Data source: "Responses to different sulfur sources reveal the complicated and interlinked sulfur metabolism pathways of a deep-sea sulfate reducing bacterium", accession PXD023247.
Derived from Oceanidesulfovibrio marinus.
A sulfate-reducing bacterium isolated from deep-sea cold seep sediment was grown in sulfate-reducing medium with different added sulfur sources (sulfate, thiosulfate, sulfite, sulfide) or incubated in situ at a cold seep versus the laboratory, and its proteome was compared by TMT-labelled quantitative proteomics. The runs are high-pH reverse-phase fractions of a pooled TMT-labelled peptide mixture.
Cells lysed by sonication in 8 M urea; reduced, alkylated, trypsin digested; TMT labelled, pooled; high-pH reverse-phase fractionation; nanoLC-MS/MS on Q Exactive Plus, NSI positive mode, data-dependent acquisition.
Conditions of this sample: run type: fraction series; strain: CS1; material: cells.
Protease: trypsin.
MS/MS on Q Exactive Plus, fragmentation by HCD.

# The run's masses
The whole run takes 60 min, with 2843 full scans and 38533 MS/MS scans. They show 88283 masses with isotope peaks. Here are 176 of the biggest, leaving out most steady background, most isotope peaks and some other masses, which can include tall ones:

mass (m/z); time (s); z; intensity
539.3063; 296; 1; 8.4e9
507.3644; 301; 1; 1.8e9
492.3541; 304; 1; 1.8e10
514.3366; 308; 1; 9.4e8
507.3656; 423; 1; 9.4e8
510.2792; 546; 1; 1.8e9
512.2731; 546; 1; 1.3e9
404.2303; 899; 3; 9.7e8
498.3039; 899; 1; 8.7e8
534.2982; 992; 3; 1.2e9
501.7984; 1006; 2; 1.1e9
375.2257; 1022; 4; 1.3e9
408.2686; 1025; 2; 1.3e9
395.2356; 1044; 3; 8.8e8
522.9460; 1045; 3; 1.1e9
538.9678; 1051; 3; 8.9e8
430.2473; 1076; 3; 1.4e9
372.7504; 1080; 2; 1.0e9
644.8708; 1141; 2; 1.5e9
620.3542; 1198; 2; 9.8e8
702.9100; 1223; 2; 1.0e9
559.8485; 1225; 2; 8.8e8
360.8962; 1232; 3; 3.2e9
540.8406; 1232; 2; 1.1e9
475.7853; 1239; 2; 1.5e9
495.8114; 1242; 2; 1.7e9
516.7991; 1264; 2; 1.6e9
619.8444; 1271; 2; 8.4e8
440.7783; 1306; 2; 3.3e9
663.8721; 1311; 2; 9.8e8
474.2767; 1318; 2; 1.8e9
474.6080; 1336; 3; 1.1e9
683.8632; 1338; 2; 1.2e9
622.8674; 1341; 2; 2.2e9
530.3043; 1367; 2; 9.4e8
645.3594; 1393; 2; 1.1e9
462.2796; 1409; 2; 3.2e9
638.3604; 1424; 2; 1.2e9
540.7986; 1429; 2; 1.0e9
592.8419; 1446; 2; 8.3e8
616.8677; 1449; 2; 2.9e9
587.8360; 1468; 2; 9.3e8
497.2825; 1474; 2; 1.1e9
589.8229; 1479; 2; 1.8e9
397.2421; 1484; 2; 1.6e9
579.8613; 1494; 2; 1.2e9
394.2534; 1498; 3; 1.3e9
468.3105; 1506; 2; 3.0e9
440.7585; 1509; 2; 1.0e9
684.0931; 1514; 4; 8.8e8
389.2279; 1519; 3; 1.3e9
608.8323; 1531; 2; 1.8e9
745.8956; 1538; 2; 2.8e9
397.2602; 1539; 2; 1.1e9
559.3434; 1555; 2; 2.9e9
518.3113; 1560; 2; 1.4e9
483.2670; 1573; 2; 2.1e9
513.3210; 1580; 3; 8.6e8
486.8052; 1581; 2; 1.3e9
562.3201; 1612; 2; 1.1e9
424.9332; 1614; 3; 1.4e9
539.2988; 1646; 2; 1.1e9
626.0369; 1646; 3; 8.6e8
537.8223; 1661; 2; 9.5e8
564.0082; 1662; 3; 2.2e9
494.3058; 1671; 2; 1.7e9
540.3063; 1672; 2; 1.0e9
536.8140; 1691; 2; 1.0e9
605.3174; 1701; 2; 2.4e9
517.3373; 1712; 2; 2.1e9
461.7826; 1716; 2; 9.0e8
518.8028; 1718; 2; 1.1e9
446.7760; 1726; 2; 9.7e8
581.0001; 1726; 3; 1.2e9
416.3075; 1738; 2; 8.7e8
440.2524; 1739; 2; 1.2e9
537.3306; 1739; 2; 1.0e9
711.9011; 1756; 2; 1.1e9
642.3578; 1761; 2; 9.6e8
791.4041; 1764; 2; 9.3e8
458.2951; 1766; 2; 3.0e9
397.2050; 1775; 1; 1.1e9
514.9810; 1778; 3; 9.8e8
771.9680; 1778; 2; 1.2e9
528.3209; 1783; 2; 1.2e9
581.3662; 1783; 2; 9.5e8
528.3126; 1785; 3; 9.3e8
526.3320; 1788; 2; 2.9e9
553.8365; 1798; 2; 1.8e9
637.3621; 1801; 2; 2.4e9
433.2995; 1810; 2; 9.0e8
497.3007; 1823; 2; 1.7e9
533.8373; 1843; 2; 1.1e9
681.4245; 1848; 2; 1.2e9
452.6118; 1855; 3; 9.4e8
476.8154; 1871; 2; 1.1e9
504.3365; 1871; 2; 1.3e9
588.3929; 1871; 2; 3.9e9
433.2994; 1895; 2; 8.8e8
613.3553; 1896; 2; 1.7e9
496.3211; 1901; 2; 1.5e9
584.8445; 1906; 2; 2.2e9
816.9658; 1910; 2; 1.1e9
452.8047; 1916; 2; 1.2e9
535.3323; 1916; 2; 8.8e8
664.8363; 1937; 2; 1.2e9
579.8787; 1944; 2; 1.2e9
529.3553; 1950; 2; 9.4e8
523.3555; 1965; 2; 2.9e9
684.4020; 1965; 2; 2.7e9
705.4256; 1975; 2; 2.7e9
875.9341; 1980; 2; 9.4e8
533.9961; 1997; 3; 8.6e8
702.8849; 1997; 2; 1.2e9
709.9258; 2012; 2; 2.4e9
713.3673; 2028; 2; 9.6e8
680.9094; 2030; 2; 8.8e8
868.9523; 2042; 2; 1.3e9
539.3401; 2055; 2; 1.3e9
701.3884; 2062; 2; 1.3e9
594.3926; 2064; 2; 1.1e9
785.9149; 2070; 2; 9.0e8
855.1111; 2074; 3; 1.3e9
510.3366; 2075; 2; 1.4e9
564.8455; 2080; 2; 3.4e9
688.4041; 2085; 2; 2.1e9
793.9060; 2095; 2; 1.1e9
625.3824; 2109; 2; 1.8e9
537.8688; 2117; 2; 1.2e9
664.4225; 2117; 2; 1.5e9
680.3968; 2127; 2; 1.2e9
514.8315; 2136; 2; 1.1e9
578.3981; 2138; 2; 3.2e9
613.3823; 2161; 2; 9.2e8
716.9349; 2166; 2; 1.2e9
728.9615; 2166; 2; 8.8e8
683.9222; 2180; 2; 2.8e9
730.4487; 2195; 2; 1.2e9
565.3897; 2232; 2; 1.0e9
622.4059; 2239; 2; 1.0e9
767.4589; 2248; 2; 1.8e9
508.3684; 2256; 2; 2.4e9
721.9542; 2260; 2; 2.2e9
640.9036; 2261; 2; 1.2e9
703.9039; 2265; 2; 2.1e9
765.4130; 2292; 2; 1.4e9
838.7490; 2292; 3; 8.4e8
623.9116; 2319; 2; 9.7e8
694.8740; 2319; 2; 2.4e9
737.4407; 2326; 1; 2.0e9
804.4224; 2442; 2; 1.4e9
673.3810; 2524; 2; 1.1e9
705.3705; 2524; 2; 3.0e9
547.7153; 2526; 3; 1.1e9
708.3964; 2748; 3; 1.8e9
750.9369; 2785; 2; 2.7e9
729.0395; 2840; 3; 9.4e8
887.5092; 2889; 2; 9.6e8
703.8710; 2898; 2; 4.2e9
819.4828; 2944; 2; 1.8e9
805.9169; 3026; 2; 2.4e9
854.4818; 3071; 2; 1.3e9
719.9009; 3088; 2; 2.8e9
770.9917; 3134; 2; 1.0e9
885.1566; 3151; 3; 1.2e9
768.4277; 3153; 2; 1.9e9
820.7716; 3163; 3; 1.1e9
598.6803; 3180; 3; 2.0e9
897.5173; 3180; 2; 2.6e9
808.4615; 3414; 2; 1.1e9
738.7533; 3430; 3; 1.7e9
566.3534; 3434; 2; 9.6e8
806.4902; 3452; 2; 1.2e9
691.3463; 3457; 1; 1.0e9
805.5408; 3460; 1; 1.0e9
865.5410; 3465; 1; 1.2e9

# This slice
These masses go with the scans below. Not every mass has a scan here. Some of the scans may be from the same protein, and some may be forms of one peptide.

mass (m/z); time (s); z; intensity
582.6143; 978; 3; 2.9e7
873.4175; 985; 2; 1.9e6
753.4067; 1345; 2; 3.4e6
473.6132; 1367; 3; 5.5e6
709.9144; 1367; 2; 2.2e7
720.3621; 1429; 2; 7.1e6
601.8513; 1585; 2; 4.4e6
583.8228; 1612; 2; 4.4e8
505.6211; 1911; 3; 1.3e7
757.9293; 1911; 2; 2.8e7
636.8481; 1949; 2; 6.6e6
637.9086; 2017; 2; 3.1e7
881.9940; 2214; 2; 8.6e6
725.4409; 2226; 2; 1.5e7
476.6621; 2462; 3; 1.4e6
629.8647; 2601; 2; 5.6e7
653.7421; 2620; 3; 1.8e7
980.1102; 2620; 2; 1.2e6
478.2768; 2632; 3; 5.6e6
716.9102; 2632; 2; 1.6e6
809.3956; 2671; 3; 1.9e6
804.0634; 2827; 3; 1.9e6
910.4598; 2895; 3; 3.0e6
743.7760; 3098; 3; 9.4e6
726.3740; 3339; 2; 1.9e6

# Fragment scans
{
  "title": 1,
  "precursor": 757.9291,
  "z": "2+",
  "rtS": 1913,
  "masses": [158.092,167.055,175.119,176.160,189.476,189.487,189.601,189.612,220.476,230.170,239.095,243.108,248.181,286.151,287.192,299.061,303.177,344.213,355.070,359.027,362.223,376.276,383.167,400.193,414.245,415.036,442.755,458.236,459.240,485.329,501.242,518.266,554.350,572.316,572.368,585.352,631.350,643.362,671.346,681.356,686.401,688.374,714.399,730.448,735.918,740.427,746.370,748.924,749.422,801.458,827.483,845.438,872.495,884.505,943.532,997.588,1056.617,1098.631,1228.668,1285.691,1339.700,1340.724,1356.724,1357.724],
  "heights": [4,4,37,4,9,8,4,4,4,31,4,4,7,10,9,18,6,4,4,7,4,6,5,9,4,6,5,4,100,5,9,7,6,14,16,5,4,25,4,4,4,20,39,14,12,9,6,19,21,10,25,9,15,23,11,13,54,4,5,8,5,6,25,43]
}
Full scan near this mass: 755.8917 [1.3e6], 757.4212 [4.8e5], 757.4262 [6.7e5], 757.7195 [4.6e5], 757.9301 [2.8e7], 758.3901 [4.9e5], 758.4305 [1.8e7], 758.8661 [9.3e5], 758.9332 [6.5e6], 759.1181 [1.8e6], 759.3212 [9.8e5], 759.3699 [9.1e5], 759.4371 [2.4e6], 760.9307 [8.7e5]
Peptide matches: {"(tmt)-GGDLAAIGITNQR": "99%"}
Source protein: Glycerol kinase (glpK, A0A6P1ZDV8)
Annotated peaks: 158.092 [y1-NH3], 175.119 [y1], 230.170 [cleaved tag], 243.108 [int NQ], 286.151 [y2-NH3], 287.192 [b1], 303.177 [y2], 344.213 [b2], 400.193 [y3-NH3], 459.240 [b3], 501.242 [y4-NH3], 518.266 [y4], 631.350 [y5], 643.362 [b5], 671.346 [y6-NH3], 686.401 [a6], 688.374 [y6], 714.399 [b6], 748.924 [prec-H2O^2], 749.422 [prec-NH3^2], 801.458 [y7], 827.483 [b7], 872.495 [y8], 884.505 [b8], 943.532 [y9], 997.588 [b9], 1056.617 [y10], 1098.631 [b10], 1228.668 [y12]

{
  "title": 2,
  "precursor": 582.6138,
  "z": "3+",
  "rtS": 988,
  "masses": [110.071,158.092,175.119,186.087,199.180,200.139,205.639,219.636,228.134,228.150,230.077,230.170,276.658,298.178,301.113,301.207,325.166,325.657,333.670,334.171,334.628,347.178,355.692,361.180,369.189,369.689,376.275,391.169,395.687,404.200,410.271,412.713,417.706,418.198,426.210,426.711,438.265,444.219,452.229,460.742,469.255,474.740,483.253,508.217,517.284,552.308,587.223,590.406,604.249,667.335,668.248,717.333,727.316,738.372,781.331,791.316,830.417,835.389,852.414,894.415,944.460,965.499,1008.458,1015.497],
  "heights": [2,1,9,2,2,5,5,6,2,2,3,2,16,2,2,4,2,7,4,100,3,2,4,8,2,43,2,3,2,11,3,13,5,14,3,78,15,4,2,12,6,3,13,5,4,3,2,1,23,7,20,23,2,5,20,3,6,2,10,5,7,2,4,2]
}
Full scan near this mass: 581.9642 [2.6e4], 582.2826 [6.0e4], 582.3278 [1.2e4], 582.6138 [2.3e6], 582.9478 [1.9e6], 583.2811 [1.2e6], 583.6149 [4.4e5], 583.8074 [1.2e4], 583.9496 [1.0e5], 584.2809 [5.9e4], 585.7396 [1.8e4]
Peptide matches: {"(tmt)-AHNDANILC(cam)M(ox)GER": "99%"}
Source protein: Ribose 5-phosphate isomerase B (rpiB, A0A6P1ZMN2)
Annotated peaks: 110.071 [Imm-H], 158.092 [y1-NH3], 175.119 [y1], 186.087 [int AN], 200.139 [int NI-CO], 219.636 [b2^2], 228.134 [int NI], 230.077 [int ND], 230.170 [cleaved tag], 276.658 [b3^2], 301.113 [int NDA], 301.207 [b1], 325.166 [b4-H2O^2], 325.657 [b4-NH3^2], 334.171 [b4^2], 334.628 [y5^2], 361.180 [y3], 369.689 [b5^2], 391.169 [y6^2], 410.271 [a2], 417.706 [b6-H2O^2], 418.198 [b6-NH3^2], 426.711 [b6^2], 438.265 [b2], 444.219 [y4-CH4SO], 474.740 [b7-NH3^2], 483.253 [b7^2], 508.217 [y4], 552.308 [b3], 604.249 [y5-CH4SO], 667.335 [b4], 668.248 [y5], 717.333 [y6-CH4SO], 738.372 [b5], 781.331 [y6], 830.417 [y7-CH4SO], 835.389 [b6-NH3], 852.414 [b6], 894.415 [y7], 944.460 [y8-CH4SO], 965.499 [b7], 1008.458 [y8], 1015.497 [y9-CH4SO]

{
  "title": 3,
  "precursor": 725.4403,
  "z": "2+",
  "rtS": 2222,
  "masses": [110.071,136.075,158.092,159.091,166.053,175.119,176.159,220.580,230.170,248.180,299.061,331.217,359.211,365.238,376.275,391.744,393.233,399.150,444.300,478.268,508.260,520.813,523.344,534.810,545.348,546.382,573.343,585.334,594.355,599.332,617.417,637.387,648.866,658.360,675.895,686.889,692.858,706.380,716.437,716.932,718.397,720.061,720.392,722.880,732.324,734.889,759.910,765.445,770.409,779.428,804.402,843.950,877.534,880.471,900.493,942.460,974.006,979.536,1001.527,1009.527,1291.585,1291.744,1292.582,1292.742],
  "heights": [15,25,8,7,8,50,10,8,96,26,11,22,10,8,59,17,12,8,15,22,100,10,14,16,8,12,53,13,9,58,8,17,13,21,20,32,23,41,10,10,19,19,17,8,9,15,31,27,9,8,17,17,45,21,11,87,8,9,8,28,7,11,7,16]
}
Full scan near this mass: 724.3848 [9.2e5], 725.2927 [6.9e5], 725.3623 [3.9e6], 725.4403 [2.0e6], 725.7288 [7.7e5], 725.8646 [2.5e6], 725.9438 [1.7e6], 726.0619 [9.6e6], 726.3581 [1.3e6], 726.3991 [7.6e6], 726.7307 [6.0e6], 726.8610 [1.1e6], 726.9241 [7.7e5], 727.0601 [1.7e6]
Peptide matches: {"(tmt)-TLEPYAGLK(tmt)": "99%"}
Source protein: Ribosomal RNA small subunit methyltransferase I (rsmI, A0ABX6NFY6)
Annotated peaks: 136.075 [Imm-Y], 230.170 [cleaved tag], 331.217 [b1], 376.275 [y1], 444.300 [b2], 545.348 [a3], 546.382 [y3], 573.343 [b3], 617.417 [y4], 716.437 [prec-H2O^2], 716.932 [prec-NH3^2], 877.534 [y6]

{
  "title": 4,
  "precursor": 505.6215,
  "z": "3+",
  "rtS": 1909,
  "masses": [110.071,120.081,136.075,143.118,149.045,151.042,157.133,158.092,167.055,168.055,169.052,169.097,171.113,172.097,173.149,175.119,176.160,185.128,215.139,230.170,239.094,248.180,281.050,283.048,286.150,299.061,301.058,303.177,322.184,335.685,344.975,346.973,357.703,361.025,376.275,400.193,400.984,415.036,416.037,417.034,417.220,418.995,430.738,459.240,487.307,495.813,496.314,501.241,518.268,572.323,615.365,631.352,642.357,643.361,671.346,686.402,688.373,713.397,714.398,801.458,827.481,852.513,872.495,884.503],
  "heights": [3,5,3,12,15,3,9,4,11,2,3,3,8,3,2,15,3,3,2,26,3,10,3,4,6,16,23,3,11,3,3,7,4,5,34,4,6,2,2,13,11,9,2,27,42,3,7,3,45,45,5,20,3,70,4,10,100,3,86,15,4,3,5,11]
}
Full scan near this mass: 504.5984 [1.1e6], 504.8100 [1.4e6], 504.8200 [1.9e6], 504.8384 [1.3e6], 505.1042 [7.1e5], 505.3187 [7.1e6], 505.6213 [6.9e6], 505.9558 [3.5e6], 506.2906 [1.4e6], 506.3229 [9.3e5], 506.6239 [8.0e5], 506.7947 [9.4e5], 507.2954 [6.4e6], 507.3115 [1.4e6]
Same neutral mass as scan 1, in a different charge state and at about the same time. Recurring here: that scan's b8, y1, y2, y4, y5, y6, y7 and y8.
Peptide matches: {"(tmt)-GGDLAAIGITNQR": "99%"}
Source protein: Glycerol kinase (glpK, A0A6P1ZDV8)
Annotated peaks: 143.118 [int IG-CO], 157.133 [int LA-CO], 158.092 [y1-NH3], 171.113 [int IG], 175.119 [y1], 185.128 [int LA], 215.139 [int IT], 230.170 [cleaved tag], 286.150 [y2-NH3], 303.177 [y2], 335.685 [y6-H2O^2], 400.193 [y3-NH3], 417.220 [y3], 459.240 [b3], 501.241 [y4-NH3], 518.268 [y4], 572.323 [b4], 615.365 [a5], 631.352 [y5], 643.361 [b5], 671.346 [y6-NH3], 686.402 [a6], 688.373 [y6], 714.398 [b6], 801.458 [y7], 827.481 [b7], 872.495 [y8], 884.503 [b8]

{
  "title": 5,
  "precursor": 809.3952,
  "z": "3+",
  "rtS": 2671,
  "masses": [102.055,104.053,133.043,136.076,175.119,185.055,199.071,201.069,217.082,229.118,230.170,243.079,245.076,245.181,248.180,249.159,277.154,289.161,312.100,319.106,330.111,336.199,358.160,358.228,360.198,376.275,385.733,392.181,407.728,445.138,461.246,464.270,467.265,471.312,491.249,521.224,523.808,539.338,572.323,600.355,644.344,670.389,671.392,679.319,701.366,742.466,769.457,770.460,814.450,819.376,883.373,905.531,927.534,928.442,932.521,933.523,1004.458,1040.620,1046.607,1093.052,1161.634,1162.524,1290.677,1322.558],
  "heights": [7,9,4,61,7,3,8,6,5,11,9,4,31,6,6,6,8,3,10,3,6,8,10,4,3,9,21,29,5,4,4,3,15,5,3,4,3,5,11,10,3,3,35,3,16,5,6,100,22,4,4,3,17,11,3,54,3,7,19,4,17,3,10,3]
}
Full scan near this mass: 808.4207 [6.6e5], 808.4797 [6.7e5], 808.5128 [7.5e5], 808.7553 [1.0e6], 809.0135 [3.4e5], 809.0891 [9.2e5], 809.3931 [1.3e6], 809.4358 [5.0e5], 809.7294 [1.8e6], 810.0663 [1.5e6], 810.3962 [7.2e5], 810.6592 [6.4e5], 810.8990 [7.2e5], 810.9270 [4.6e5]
Peptide matches: {"(tmt)-DDALGILIC(cam)GTGQGM(ox)AM(ox)TANR": "90%"}
Source protein: Ribose 5-phosphate isomerase B (rpiB, A0A6P1ZMN2)
Annotated peaks: 104.053 [Imm-M], 133.043 [Imm-C(cam)], 175.119 [y1], 230.170 [cleaved tag], 289.161 [y2], 360.198 [y3], 461.246 [y4], 644.344 [b4], 679.319 [y6], 701.366 [b5], 814.450 [b6], 819.376 [y8-CH4SO], 883.373 [y8], 927.534 [b7], 1004.458 [y10-CH4SO], 1040.620 [b8], 1162.524 [y12-CH4SO], 1322.558 [y13-CH4SO]

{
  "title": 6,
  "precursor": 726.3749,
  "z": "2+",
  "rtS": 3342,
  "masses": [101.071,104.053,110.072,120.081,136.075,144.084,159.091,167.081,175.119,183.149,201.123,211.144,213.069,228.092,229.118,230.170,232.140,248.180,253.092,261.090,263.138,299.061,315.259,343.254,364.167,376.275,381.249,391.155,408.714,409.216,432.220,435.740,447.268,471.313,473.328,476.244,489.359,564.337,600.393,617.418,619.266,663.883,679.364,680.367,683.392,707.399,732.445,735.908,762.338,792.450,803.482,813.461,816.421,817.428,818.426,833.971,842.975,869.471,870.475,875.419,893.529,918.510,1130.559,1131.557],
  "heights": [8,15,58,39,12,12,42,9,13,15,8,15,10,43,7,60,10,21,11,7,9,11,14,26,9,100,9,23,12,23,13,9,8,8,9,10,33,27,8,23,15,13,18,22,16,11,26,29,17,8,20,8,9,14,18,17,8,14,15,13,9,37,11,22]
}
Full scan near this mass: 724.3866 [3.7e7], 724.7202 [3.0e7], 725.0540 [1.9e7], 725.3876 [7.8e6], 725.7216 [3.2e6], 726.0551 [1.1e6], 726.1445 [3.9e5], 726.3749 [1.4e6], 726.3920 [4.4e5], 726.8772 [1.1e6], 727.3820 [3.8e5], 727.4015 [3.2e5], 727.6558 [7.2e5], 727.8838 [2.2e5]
Peptide matches: none found

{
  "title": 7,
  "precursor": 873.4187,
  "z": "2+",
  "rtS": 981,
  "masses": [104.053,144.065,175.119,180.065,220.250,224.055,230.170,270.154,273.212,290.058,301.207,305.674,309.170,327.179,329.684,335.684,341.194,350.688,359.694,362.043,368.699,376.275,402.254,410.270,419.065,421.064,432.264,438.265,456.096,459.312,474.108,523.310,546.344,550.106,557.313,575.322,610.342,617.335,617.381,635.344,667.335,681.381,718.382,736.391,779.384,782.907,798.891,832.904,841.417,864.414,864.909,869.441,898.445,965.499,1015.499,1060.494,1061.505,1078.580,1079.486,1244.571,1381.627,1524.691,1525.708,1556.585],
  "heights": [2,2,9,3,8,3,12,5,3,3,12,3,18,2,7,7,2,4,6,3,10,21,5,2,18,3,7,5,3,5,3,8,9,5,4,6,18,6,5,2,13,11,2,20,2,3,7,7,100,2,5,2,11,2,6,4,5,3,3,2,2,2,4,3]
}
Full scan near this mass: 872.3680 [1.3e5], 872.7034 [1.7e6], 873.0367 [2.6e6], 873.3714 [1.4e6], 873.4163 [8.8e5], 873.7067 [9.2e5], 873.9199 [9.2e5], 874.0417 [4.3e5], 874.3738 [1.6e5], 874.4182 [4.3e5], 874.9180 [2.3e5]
The same neutral mass as scan 2, in a different charge state and at about the same time. Recurring here: scan 2's b1, b2, b4, b7 and y1.
Peptide matches: {"(tmt)-AHNDANILC(cam)M(ox)GER": "90%"}
Source protein: Ribose 5-phosphate isomerase B (rpiB, A0A6P1ZMN2)
Annotated peaks: 104.053 [Imm-M], 175.119 [y1], 230.170 [cleaved tag], 273.212 [a1], 301.207 [b1], 410.270 [a2], 438.265 [b2], 667.335 [b4], 841.417 [prec-CH4SO^2], 864.414 [prec-H2O^2], 864.909 [prec-NH3^2], 965.499 [b7], 1015.499 [y9-CH4SO], 1078.580 [b8], 1079.486 [y9], 1244.571 [y11-CH4SO], 1381.627 [y12-CH4SO]

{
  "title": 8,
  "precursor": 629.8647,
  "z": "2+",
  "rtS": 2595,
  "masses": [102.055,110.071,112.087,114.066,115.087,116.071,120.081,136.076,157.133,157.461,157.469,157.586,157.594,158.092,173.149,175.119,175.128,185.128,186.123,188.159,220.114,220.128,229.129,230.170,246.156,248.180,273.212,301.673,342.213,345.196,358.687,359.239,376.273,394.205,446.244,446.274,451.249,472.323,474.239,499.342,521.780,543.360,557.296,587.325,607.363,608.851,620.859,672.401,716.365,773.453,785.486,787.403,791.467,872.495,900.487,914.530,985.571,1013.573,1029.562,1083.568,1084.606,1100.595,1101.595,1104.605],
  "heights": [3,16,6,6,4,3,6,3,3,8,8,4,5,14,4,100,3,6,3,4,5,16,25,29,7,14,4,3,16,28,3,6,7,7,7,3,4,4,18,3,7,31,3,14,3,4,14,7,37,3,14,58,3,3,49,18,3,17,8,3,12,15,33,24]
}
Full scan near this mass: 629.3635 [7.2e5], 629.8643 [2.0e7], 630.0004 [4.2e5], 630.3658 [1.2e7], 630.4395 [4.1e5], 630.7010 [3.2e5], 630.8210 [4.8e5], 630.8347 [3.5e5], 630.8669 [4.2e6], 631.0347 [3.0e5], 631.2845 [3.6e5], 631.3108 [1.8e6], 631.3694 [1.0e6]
Peptide matches: {"(tmt)-DELEAILAR": "99%"}
Source protein: YCII-related domain-containing protein (E8L03_05940, A0ABX6NFH4)
Annotated peaks: 102.055 [Imm-E], 112.087 [Imm-R-NH3], 157.133 [int AI-CO], 158.092 [y1-NH3], 175.119 [y1], 185.128 [int AI], 229.129 [y2-NH3], 230.170 [cleaved tag], 246.156 [y2], 342.213 [y3-NH3], 345.196 [b1], 359.239 [y3], 446.244 [a2], 472.323 [y4], 474.239 [b2], 543.360 [y5], 587.325 [b3], 620.859 [prec-H2O^2], 672.401 [y6], 716.365 [b4], 785.486 [y7], 787.403 [b5], 872.495 [a6], 900.487 [b6], 914.530 [y8], 985.571 [a7], 1013.573 [b7], 1084.606 [b8]

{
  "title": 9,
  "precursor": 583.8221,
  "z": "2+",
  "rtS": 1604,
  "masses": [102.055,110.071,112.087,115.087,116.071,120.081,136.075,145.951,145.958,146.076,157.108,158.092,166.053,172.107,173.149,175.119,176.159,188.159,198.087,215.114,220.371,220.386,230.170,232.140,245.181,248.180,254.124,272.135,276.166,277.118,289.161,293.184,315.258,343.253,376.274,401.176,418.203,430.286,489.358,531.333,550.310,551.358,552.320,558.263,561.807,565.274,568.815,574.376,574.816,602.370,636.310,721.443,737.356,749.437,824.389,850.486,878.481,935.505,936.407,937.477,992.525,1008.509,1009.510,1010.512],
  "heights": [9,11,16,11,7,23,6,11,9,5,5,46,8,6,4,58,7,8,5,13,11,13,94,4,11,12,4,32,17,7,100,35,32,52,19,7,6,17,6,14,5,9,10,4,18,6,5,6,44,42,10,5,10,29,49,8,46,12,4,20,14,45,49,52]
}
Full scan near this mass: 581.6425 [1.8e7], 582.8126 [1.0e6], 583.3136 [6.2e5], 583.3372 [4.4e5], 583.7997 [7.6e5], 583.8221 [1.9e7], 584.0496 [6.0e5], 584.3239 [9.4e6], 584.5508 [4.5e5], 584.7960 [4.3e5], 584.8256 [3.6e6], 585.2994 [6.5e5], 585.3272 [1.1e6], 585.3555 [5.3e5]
Peptide matches: {"(tmt)-LSTAFEGGR": "99%"}
Source protein: Ribose 5-phosphate isomerase B (rpiB, A0A6P1ZMN2)
Annotated peaks: 102.055 [Imm-E], 112.087 [Imm-R-NH3], 120.081 [Imm-F], 157.108 [y1-H2O], 158.092 [y1-NH3], 175.119 [y1], 215.114 [y2-NH3], 230.170 [cleaved tag], 232.140 [y2], 272.135 [y3-NH3], 277.118 [int FE], 289.161 [y3], 315.258 [a1], 343.253 [b1], 401.176 [y4-NH3], 418.203 [y4], 430.286 [b2], 531.333 [b3], 565.274 [y5], 574.376 [a4], 574.816 [prec-H2O^2], 602.370 [b4], 636.310 [y6], 721.443 [a5], 737.356 [y7], 749.437 [b5], 824.389 [y8], 850.486 [a6], 878.481 [b6], 935.505 [b7], 992.525 [b8]

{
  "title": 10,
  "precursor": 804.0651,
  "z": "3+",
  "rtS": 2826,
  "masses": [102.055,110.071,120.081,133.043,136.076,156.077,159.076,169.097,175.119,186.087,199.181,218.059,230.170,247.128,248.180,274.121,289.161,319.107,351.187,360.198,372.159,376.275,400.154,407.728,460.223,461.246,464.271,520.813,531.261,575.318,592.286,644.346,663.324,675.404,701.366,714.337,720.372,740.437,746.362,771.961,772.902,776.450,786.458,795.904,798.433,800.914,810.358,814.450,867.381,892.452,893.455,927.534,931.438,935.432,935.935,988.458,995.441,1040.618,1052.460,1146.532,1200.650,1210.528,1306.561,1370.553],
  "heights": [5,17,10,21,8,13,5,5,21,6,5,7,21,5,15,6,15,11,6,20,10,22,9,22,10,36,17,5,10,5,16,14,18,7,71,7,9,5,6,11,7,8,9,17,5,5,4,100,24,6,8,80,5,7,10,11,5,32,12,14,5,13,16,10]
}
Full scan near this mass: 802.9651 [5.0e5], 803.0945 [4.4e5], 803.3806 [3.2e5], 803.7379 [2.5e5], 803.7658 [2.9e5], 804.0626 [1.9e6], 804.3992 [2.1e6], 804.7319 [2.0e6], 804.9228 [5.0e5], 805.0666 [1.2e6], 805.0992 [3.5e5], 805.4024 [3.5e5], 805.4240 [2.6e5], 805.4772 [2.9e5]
Relative to scan 5, the neutral mass is about 15.99 Da lighter. The peaks in common include that scan's b5, b6, b7, b8, y1, y2, y3 and y4. Shifted by that mass: that scan's y6 to 663.324, y8 to 867.381.
Peptide matches: {"(tmt)-DDALGILIC(cam)GTGQGM(ox)AMTANR": "99%"}
Source protein: Ribose 5-phosphate isomerase B (rpiB, A0A6P1ZMN2)
Annotated peaks: 133.043 [Imm-C(cam)], 159.076 [int GT], 175.119 [y1], 186.087 [int GQ], 218.059 [int C(cam)G], 230.170 [cleaved tag], 274.121 [int IC(cam)], 289.161 [y2], 319.107 [int C(cam)GT], 360.198 [y3], 460.223 [b2], 461.246 [y4], 531.261 [b3], 592.286 [y5], 644.346 [b4], 663.324 [y6], 701.366 [b5], 746.362 [y7-CH4SO], 786.458 [a6], 810.358 [y7], 814.450 [b6], 867.381 [y8], 927.534 [b7], 931.438 [y9-CH4SO], 988.458 [y10-CH4SO], 995.441 [y9], 1040.618 [b8], 1052.460 [y10], 1146.532 [y12-CH4SO], 1200.650 [b9], 1210.528 [y12], 1306.561 [y13-CH4SO], 1370.553 [y13]

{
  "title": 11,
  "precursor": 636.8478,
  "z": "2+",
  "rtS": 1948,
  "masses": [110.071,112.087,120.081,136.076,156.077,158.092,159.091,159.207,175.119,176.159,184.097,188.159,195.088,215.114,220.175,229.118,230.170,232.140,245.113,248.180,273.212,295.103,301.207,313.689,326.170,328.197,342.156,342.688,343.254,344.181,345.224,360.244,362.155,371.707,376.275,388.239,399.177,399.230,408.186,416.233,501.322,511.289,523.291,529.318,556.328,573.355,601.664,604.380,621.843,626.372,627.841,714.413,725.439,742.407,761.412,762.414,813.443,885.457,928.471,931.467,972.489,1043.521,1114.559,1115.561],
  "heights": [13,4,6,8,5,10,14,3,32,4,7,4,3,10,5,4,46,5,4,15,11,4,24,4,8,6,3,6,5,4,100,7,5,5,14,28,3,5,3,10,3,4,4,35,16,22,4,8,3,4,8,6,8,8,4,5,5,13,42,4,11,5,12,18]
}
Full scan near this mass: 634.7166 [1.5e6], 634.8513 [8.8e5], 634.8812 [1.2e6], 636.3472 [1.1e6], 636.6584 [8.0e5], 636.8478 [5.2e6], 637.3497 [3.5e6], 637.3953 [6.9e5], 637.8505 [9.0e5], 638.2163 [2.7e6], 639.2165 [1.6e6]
Peptide matches: {"(tmt)-ASPAWADLGR": "99%"}
Source protein: Uncharacterized protein (DQK91_01830, A0A6P1ZQ87)
Annotated peaks: 112.087 [Imm-R-NH3], 158.092 [y1-NH3], 159.091 [Imm-W], 175.119 [y1], 215.114 [y2-NH3], 229.118 [int DL], 230.170 [cleaved tag], 232.140 [y2], 273.212 [a1], 301.207 [b1], 328.197 [y3-NH3], 345.224 [y3], 360.244 [a2], 388.239 [b2], 556.328 [b4], 627.841 [prec-H2O^2], 714.413 [a5], 742.407 [b5], 813.443 [b6], 885.457 [y8], 928.471 [b7], 972.489 [y9]

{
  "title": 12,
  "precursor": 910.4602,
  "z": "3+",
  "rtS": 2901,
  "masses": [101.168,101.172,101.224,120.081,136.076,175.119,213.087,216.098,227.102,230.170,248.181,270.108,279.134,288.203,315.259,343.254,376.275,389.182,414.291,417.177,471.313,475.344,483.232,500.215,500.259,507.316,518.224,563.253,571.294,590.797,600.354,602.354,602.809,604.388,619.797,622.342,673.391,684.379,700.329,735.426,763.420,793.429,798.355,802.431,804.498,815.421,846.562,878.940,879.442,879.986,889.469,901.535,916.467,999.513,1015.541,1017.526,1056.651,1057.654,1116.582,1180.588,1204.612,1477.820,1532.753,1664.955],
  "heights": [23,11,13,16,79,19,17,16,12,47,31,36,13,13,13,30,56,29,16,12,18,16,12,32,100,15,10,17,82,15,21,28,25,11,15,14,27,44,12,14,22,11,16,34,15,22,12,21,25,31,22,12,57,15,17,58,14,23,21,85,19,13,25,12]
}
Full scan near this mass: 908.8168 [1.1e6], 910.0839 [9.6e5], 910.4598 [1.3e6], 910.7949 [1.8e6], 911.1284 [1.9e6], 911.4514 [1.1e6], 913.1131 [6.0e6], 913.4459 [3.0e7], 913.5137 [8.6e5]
Peptide matches: not identified
A peptide near this m/z would explain some peaks: (tmt)-IAGEYPLEIEVK(tmt) [z=2] - 376.275 [y1], 414.291 [b2], 471.313 [b3], 475.344 [y2], 600.354 [b4], 604.388 [y3], 763.420 [b5], 1056.651 [y7]

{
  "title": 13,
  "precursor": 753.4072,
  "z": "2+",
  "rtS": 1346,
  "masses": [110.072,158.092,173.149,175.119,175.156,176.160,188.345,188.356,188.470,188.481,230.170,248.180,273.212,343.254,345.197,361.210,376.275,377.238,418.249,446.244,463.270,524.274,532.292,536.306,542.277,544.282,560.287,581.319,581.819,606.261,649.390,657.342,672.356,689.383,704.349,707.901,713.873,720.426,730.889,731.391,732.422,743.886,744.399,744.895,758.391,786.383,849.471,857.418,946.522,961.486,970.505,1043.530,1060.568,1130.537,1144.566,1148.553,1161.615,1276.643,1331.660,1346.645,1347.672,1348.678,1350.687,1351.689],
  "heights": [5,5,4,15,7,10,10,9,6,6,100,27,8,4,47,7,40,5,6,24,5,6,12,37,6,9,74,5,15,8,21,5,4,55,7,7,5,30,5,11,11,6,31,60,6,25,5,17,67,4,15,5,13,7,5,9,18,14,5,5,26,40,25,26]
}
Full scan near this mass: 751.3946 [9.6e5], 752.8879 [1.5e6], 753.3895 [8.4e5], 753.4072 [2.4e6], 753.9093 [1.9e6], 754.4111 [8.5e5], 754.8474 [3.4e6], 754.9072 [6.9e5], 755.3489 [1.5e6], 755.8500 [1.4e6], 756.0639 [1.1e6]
Peptide matches: {"(tmt)-DTNPEALC(cam)K(tmt)": "99%"}
Source protein: ABC transporter ATP-binding protein (DQK91_18475, A0A6P1ZCV1)
Annotated peaks: 230.170 [cleaved tag], 345.197 [b1], 376.275 [y1], 418.249 [a2], 446.244 [b2], 532.292 [a3], 536.306 [y2], 542.277 [b3-H2O], 560.287 [b3], 649.390 [y3], 657.342 [b4], 720.426 [y4], 744.399 [prec-H2O^2], 744.895 [prec-NH3^2], 758.391 [a5], 786.383 [b5], 849.471 [y5], 857.418 [b6], 946.522 [y6], 970.505 [b7], 1043.530 [y7-NH3], 1060.568 [y7], 1130.537 [b8], 1161.615 [y8]

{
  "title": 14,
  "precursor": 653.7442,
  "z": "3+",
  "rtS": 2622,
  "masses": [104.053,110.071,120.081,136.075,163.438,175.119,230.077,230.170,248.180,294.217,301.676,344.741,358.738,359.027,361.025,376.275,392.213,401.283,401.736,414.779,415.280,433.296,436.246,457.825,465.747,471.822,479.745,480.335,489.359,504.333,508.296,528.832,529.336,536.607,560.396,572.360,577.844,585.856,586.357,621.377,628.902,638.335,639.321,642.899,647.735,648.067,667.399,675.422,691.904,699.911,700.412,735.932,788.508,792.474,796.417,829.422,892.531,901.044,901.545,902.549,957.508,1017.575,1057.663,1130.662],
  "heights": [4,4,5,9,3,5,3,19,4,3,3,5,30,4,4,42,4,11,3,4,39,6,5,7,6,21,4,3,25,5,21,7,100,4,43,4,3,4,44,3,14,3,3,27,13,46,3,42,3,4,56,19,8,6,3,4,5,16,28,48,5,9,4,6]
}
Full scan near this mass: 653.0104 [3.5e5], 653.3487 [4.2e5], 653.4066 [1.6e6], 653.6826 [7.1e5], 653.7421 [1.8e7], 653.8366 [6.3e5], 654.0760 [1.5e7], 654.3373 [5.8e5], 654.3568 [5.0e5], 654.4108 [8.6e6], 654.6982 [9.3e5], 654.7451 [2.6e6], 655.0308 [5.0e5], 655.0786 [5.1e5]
Peptide matches: {"(tmt)-K(tmt)EIIDNLDALK(tmt)": "99%"}
Source protein: Ribose 5-phosphate isomerase B (rpiB, A0A6P1ZMN2)
Annotated peaks: 230.077 [int DN], 230.170 [cleaved tag], 294.217 [b1^2], 358.738 [b2^2], 376.275 [y1], 415.280 [b3^2], 471.822 [b4^2], 489.359 [y2], 529.336 [b5^2], 560.396 [y3], 577.844 [b6-NH3^2], 586.357 [b6^2], 642.899 [b7^2], 647.735 [prec-H2O^3], 648.067 [prec-NH3^3], 675.422 [y4], 691.904 [b8-NH3^2], 700.412 [b8^2], 735.932 [b9^2], 788.508 [y5], 792.474 [b10^2], 902.549 [y6], 1017.575 [y7], 1057.663 [b5], 1130.662 [y8]

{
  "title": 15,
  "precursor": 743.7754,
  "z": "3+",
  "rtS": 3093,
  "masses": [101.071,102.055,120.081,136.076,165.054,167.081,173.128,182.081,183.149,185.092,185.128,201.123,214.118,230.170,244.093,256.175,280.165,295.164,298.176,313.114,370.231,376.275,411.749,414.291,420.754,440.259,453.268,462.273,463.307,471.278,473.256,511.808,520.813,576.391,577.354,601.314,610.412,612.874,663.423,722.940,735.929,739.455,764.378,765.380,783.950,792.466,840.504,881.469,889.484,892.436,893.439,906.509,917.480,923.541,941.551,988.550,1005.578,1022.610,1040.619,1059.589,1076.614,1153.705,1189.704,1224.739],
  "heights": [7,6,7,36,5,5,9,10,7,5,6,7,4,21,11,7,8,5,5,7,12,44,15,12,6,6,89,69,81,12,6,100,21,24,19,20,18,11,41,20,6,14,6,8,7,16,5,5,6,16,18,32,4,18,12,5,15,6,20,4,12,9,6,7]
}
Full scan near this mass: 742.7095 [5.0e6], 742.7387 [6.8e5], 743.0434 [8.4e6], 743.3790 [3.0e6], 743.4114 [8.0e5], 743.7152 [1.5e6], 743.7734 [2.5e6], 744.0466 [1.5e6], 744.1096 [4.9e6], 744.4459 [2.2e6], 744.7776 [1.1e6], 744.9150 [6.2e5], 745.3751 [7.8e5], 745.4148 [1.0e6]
Peptide matches: unassigned

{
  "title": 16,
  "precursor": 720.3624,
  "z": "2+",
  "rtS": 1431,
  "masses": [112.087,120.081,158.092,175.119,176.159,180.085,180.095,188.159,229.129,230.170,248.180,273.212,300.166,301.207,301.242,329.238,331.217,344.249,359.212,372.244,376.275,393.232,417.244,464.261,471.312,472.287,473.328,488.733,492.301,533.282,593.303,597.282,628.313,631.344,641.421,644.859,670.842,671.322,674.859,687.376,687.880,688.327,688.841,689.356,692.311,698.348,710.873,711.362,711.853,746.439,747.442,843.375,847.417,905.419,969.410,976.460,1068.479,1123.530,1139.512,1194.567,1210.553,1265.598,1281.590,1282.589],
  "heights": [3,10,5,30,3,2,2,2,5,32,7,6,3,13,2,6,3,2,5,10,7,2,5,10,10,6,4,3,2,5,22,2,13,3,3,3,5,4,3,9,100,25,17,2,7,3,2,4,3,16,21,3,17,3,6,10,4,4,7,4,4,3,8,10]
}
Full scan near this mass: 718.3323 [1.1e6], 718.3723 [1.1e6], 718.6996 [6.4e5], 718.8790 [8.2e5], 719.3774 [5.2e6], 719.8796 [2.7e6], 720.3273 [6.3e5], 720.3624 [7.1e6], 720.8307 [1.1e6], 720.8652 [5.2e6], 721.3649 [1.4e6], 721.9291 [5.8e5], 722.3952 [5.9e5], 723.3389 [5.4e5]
Peptide matches: {"(tmt)-AAVC(cam)TN(deam)EFAAR": "99%"}
Source protein: Ribose 5-phosphate isomerase B (rpiB, A0A6P1ZMN2)
Annotated peaks: 112.087 [Imm-R-NH3], 120.081 [Imm-F], 158.092 [y1-NH3], 175.119 [y1], 229.129 [y2-NH3], 230.170 [cleaved tag], 273.212 [a1], 300.166 [y3-NH3], 301.207 [b1], 344.249 [a2], 372.244 [b2], 464.261 [y4], 471.312 [b3], 593.303 [y5], 631.344 [b4], 711.853 [prec-NH3^2], 847.417 [b6], 969.410 [y8], 976.460 [b7], 1068.479 [y9], 1123.530 [b8], 1139.512 [y10], 1194.567 [b9], 1265.598 [b10]

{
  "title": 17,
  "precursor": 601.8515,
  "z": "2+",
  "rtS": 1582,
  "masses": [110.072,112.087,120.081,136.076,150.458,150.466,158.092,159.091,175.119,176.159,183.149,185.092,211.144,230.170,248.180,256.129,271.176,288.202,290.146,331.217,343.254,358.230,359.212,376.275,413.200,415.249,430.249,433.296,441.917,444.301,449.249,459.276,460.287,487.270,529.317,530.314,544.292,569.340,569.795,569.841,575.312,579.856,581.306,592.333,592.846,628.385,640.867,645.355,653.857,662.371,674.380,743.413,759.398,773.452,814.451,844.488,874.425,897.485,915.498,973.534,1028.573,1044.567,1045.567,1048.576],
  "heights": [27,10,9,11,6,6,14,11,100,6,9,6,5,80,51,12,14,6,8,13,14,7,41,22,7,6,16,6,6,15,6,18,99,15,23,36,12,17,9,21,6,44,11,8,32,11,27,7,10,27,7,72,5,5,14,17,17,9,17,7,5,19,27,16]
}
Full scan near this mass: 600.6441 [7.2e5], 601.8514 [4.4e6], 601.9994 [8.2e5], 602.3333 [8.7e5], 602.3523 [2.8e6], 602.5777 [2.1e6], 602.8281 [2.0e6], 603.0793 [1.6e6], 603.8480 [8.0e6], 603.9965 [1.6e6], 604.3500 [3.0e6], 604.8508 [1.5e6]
Peptide matches: {"(tmt)-EAVVDATLR": "99%"}
Source protein: ABC transporter ATP-binding protein (DQK91_18475, A0A6P1ZCV1)
Annotated peaks: 112.087 [Imm-R-NH3], 158.092 [y1-NH3], 175.119 [y1], 230.170 [cleaved tag], 271.176 [y2-NH3], 288.202 [y2], 331.217 [a1], 359.212 [b1], 430.249 [b2], 460.287 [y4], 529.317 [b3], 575.312 [y5], 592.846 [prec-H2O^2], 628.385 [b4], 674.380 [y6], 743.413 [b5], 773.452 [y7], 814.451 [b6], 844.488 [y8], 897.485 [b7-H2O], 915.498 [b7], 1028.573 [b8]

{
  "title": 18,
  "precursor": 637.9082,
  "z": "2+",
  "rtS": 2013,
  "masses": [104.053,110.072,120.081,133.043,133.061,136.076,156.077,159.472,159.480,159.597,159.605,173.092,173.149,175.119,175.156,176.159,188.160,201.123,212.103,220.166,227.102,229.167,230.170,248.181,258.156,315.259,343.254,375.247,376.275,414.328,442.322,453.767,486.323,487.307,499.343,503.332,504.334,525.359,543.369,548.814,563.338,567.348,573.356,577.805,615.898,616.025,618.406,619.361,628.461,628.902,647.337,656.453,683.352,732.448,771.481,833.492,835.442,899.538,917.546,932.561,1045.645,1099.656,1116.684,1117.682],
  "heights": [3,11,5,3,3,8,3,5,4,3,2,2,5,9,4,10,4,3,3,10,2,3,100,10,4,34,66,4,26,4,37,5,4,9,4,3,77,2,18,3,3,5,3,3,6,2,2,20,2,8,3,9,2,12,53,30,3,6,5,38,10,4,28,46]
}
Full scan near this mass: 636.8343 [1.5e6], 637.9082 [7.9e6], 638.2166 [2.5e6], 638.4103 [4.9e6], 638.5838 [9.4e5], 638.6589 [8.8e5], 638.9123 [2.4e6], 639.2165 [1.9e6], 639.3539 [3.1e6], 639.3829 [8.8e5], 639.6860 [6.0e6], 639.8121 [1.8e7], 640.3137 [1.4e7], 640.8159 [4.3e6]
Peptide matches: {"(tmt)-IVTLDQK(tmt)": "99%"}
Source protein: Glycerol kinase (glpK, A0A6P1ZDV8)
Annotated peaks: 201.123 [int VT], 230.170 [cleaved tag], 315.259 [a1], 343.254 [b1], 376.275 [y1], 414.328 [a2], 442.322 [b2], 486.323 [y2-H2O], 487.307 [y2-NH3], 504.334 [y2], 525.359 [b3-H2O], 543.369 [b3], 619.361 [y3], 628.461 [a4], 628.902 [prec-H2O^2], 656.453 [b4], 732.448 [y4], 771.481 [b5], 833.492 [y5], 899.538 [b6], 932.561 [y6]

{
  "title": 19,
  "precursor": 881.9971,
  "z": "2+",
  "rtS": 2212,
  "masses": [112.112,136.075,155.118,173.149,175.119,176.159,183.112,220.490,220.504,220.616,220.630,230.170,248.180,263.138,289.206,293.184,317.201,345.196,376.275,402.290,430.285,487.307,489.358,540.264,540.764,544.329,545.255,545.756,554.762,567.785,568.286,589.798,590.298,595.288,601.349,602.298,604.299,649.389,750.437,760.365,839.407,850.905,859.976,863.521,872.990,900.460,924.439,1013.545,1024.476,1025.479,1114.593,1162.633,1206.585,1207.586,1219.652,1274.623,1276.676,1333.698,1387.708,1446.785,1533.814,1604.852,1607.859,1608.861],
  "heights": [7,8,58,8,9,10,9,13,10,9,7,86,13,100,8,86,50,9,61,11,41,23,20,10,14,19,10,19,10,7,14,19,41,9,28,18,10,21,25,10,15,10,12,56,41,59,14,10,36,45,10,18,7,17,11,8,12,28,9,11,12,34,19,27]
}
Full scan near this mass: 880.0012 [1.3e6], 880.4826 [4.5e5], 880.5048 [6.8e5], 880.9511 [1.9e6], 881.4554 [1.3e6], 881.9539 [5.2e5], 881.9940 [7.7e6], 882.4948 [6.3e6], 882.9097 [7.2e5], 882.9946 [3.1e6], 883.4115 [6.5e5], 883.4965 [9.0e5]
Peptide matches: {"(tmt)-SLGGGPSDITC(cam)LK(tmt)": "99%"}
Source protein: Molybdopterin oxidoreductase family protein (E8L03_08020, A0ABX6NGJ2)
Annotated peaks: 230.170 [cleaved tag], 289.206 [a1], 317.201 [b1], 376.275 [y1], 402.290 [a2], 430.285 [b2], 487.307 [b3], 489.358 [y2], 544.329 [b4], 601.349 [b5], 649.389 [y3], 750.437 [y4], 863.521 [y5], 872.990 [prec-H2O^2], 900.460 [b8], 1013.545 [b9], 1114.593 [b10], 1162.633 [y8], 1219.652 [y9], 1274.623 [b11], 1276.676 [y10], 1333.698 [y11], 1387.708 [b12], 1446.785 [y12]

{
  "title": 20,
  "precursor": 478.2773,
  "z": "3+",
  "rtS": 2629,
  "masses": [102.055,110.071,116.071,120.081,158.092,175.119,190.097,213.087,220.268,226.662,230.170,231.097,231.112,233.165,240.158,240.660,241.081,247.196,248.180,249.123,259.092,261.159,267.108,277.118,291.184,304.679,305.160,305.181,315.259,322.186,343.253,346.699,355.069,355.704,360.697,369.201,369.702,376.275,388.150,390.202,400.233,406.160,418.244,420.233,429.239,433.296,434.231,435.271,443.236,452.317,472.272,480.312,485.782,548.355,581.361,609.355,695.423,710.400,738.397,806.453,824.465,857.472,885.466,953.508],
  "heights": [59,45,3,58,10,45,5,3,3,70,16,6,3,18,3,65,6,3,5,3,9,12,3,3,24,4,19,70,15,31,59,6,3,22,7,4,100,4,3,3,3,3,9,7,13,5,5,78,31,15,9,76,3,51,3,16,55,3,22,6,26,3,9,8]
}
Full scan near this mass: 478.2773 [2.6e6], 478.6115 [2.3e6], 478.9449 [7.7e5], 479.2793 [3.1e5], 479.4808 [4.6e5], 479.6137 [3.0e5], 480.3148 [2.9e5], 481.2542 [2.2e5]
Peptide matches: {"(tmt)-LHEEFILFR": "99%"}
Source protein: Ribosomal RNA small subunit methyltransferase I (rsmI, A0ABX6NFY6)
Annotated peaks: 102.055 [Imm-E], 110.071 [Imm-H], 120.081 [Imm-F], 158.092 [y1-NH3], 175.119 [y1], 230.170 [cleaved tag], 231.097 [int EE-CO], 233.165 [int FI-CO], 240.660 [b2^2], 241.081 [int EE-H2O], 249.123 [int EF-CO], 259.092 [int EE], 261.159 [int FI], 267.108 [int HE], 277.118 [int EF], 305.160 [y2-NH3], 305.181 [b3^2], 315.259 [a1], 322.186 [y2], 343.253 [b1], 360.697 [b4-H2O^2], 369.702 [b4^2], 388.150 [int EEF-H2O], 390.202 [int EFI], 406.160 [int EEF], 418.244 [y3-NH3], 434.231 [b5-H2O^2], 435.271 [y3], 443.236 [b5^2], 452.317 [a2], 472.272 [prec-H2O^3], 480.312 [b2], 548.355 [y4], 581.361 [a3], 609.355 [b3], 695.423 [y5], 710.400 [a4], 738.397 [b4], 806.453 [y6-H2O], 824.465 [y6], 857.472 [a5], 885.466 [b5], 953.508 [y7]

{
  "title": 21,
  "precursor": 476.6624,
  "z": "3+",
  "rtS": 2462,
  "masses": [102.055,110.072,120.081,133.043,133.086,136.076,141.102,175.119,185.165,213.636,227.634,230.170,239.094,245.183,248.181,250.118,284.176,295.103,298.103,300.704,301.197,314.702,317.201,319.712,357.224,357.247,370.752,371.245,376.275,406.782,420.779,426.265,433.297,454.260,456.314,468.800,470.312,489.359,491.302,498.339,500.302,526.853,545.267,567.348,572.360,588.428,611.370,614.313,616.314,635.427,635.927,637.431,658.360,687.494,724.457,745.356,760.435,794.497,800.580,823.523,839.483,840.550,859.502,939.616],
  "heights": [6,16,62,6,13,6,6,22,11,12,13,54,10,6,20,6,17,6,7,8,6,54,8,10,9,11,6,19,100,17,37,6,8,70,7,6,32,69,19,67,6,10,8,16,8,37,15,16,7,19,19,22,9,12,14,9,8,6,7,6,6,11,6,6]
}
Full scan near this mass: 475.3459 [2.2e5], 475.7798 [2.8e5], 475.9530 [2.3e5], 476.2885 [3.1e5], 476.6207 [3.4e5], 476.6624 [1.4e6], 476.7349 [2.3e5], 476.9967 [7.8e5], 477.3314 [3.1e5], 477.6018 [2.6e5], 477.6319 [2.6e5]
Peptide matches: {"(tmt)-RLEIVVLK(tmt)": "99%"}
Source protein: Uncharacterized protein (DQK91_01830, A0A6P1ZQ87)
Annotated peaks: 102.055 [Imm-E], 230.170 [cleaved tag], 245.183 [y2^2], 314.702 [b3^2], 371.245 [b4^2], 376.275 [y1], 420.779 [b5^2], 456.314 [y6-H2O^2], 470.312 [b6^2], 489.359 [y2], 526.853 [b7^2], 588.428 [y3], 611.370 [b3-NH3], 687.494 [y4], 724.457 [b4-NH3], 800.580 [y5], 823.523 [b5-NH3], 840.550 [b5], 939.616 [b6]

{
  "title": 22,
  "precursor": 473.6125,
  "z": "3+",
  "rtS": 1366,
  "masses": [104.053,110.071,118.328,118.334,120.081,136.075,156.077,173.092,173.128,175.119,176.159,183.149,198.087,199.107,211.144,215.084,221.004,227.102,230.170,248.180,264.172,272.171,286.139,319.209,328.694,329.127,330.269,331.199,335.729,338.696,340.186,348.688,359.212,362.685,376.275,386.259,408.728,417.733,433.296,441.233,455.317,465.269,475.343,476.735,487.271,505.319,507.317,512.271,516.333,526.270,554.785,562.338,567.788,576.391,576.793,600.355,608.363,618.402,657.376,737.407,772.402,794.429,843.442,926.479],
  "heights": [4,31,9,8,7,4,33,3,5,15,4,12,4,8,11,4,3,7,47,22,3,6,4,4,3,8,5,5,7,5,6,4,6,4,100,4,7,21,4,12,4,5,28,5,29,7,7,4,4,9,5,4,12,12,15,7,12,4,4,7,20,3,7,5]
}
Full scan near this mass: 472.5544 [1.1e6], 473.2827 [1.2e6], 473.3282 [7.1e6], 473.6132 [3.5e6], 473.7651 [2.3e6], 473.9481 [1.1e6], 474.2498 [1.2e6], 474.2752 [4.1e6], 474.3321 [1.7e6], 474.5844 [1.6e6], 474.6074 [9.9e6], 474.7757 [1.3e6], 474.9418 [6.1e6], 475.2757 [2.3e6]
Peptide matches: {"(tmt)-EQIGDATVK(tmt)": "99%"}
Source protein: Molybdopterin oxidoreductase family protein (E8L03_08020, A0ABX6NGJ2)
Annotated peaks: 230.170 [cleaved tag], 286.139 [int IGD], 359.212 [b1], 376.275 [y1], 475.343 [y2], 487.271 [b2], 576.391 [y3], 600.355 [b3], 657.376 [b4], 772.402 [b5], 843.442 [b6], 926.479 [b7-H2O]

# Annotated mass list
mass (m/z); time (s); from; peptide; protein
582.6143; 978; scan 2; (tmt)-AHNDANILC(cam)M(ox)GER; rpiB
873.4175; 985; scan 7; (tmt)-AHNDANILC(cam)M(ox)GER; rpiB
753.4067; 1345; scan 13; (tmt)-DTNPEALC(cam)K(tmt); ABC transporter ATP-binding protein (A0A6P1ZCV1)
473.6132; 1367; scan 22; (tmt)-EQIGDATVK(tmt); Molybdopterin oxidoreductase family protein (A0ABX6NGJ2)
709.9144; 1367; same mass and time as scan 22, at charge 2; (tmt)-EQIGDATVK(tmt); Molybdopterin oxidoreductase family protein (A0ABX6NGJ2)
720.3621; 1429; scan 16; (tmt)-AAVC(cam)TN(deam)EFAAR; rpiB
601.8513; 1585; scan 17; (tmt)-EAVVDATLR; ABC transporter ATP-binding protein (A0A6P1ZCV1)
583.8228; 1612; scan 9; (tmt)-LSTAFEGGR; rpiB
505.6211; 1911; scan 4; (tmt)-GGDLAAIGITNQR; glpK
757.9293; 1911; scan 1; (tmt)-GGDLAAIGITNQR; glpK
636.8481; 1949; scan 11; (tmt)-ASPAWADLGR; Uncharacterized protein (A0A6P1ZQ87)
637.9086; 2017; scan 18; (tmt)-IVTLDQK(tmt); glpK
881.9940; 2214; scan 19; (tmt)-SLGGGPSDITC(cam)LK(tmt); Molybdopterin oxidoreductase family protein (A0ABX6NGJ2)
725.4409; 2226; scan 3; (tmt)-TLEPYAGLK(tmt); rsmI
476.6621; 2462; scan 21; (tmt)-RLEIVVLK(tmt); Uncharacterized protein (A0A6P1ZQ87)
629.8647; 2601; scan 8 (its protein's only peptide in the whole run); (tmt)-DELEAILAR; YCII-related domain-containing protein (A0ABX6NFH4) (rests on one peptide)
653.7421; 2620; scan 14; (tmt)-K(tmt)EIIDNLDALK(tmt); rpiB
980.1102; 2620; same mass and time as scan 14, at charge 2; (tmt)-K(tmt)EIIDNLDALK(tmt); rpiB
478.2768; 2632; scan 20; (tmt)-LHEEFILFR; rsmI
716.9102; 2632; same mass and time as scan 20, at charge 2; (tmt)-LHEEFILFR; rsmI
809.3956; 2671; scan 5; (tmt)-DDALGILIC(cam)GTGQGM(ox)AM(ox)TANR; rpiB
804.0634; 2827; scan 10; (tmt)-DDALGILIC(cam)GTGQGM(ox)AMTANR; rpiB
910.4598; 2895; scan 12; no label; -
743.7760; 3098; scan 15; no label; -
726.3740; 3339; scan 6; no label; -

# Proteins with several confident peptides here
- Scans 1, 4 and 18: 2 peptides of Glycerol kinase (glpK, A0A6P1ZDV8). These scans cover residues 26-32 and 70-82 of its 503 residues.
- Scans 2, 5, 7, 9, 10, 14 and 16: 5 peptides of Ribose 5-phosphate isomerase B (rpiB, A0A6P1ZMN2). These scans cover residues 23-33, 64-84, 90-100, 104-116 and 131-139 of its 155 residues.
- Scans 3 and 20: 2 peptides of Ribosomal RNA small subunit methyltransferase I (rsmI, A0ABX6NFY6). These scans cover residues 150-158 and 195-203 of its 275 residues.
- Scans 11 and 21: 2 peptides of Uncharacterized protein (DQK91_01830, A0A6P1ZQ87). These scans cover residues 67-74 and 113-122 of its 375 residues.
- Scans 13 and 17: 2 peptides of ABC transporter ATP-binding protein (DQK91_18475, A0A6P1ZCV1). These scans cover residues 241-249 and 260-268 of its 573 residues.
- Scans 19 and 22: 2 peptides of Molybdopterin oxidoreductase family protein (E8L03_08020, A0ABX6NGJ2). These scans cover residues 327-339 and 580-588 of its 673 residues.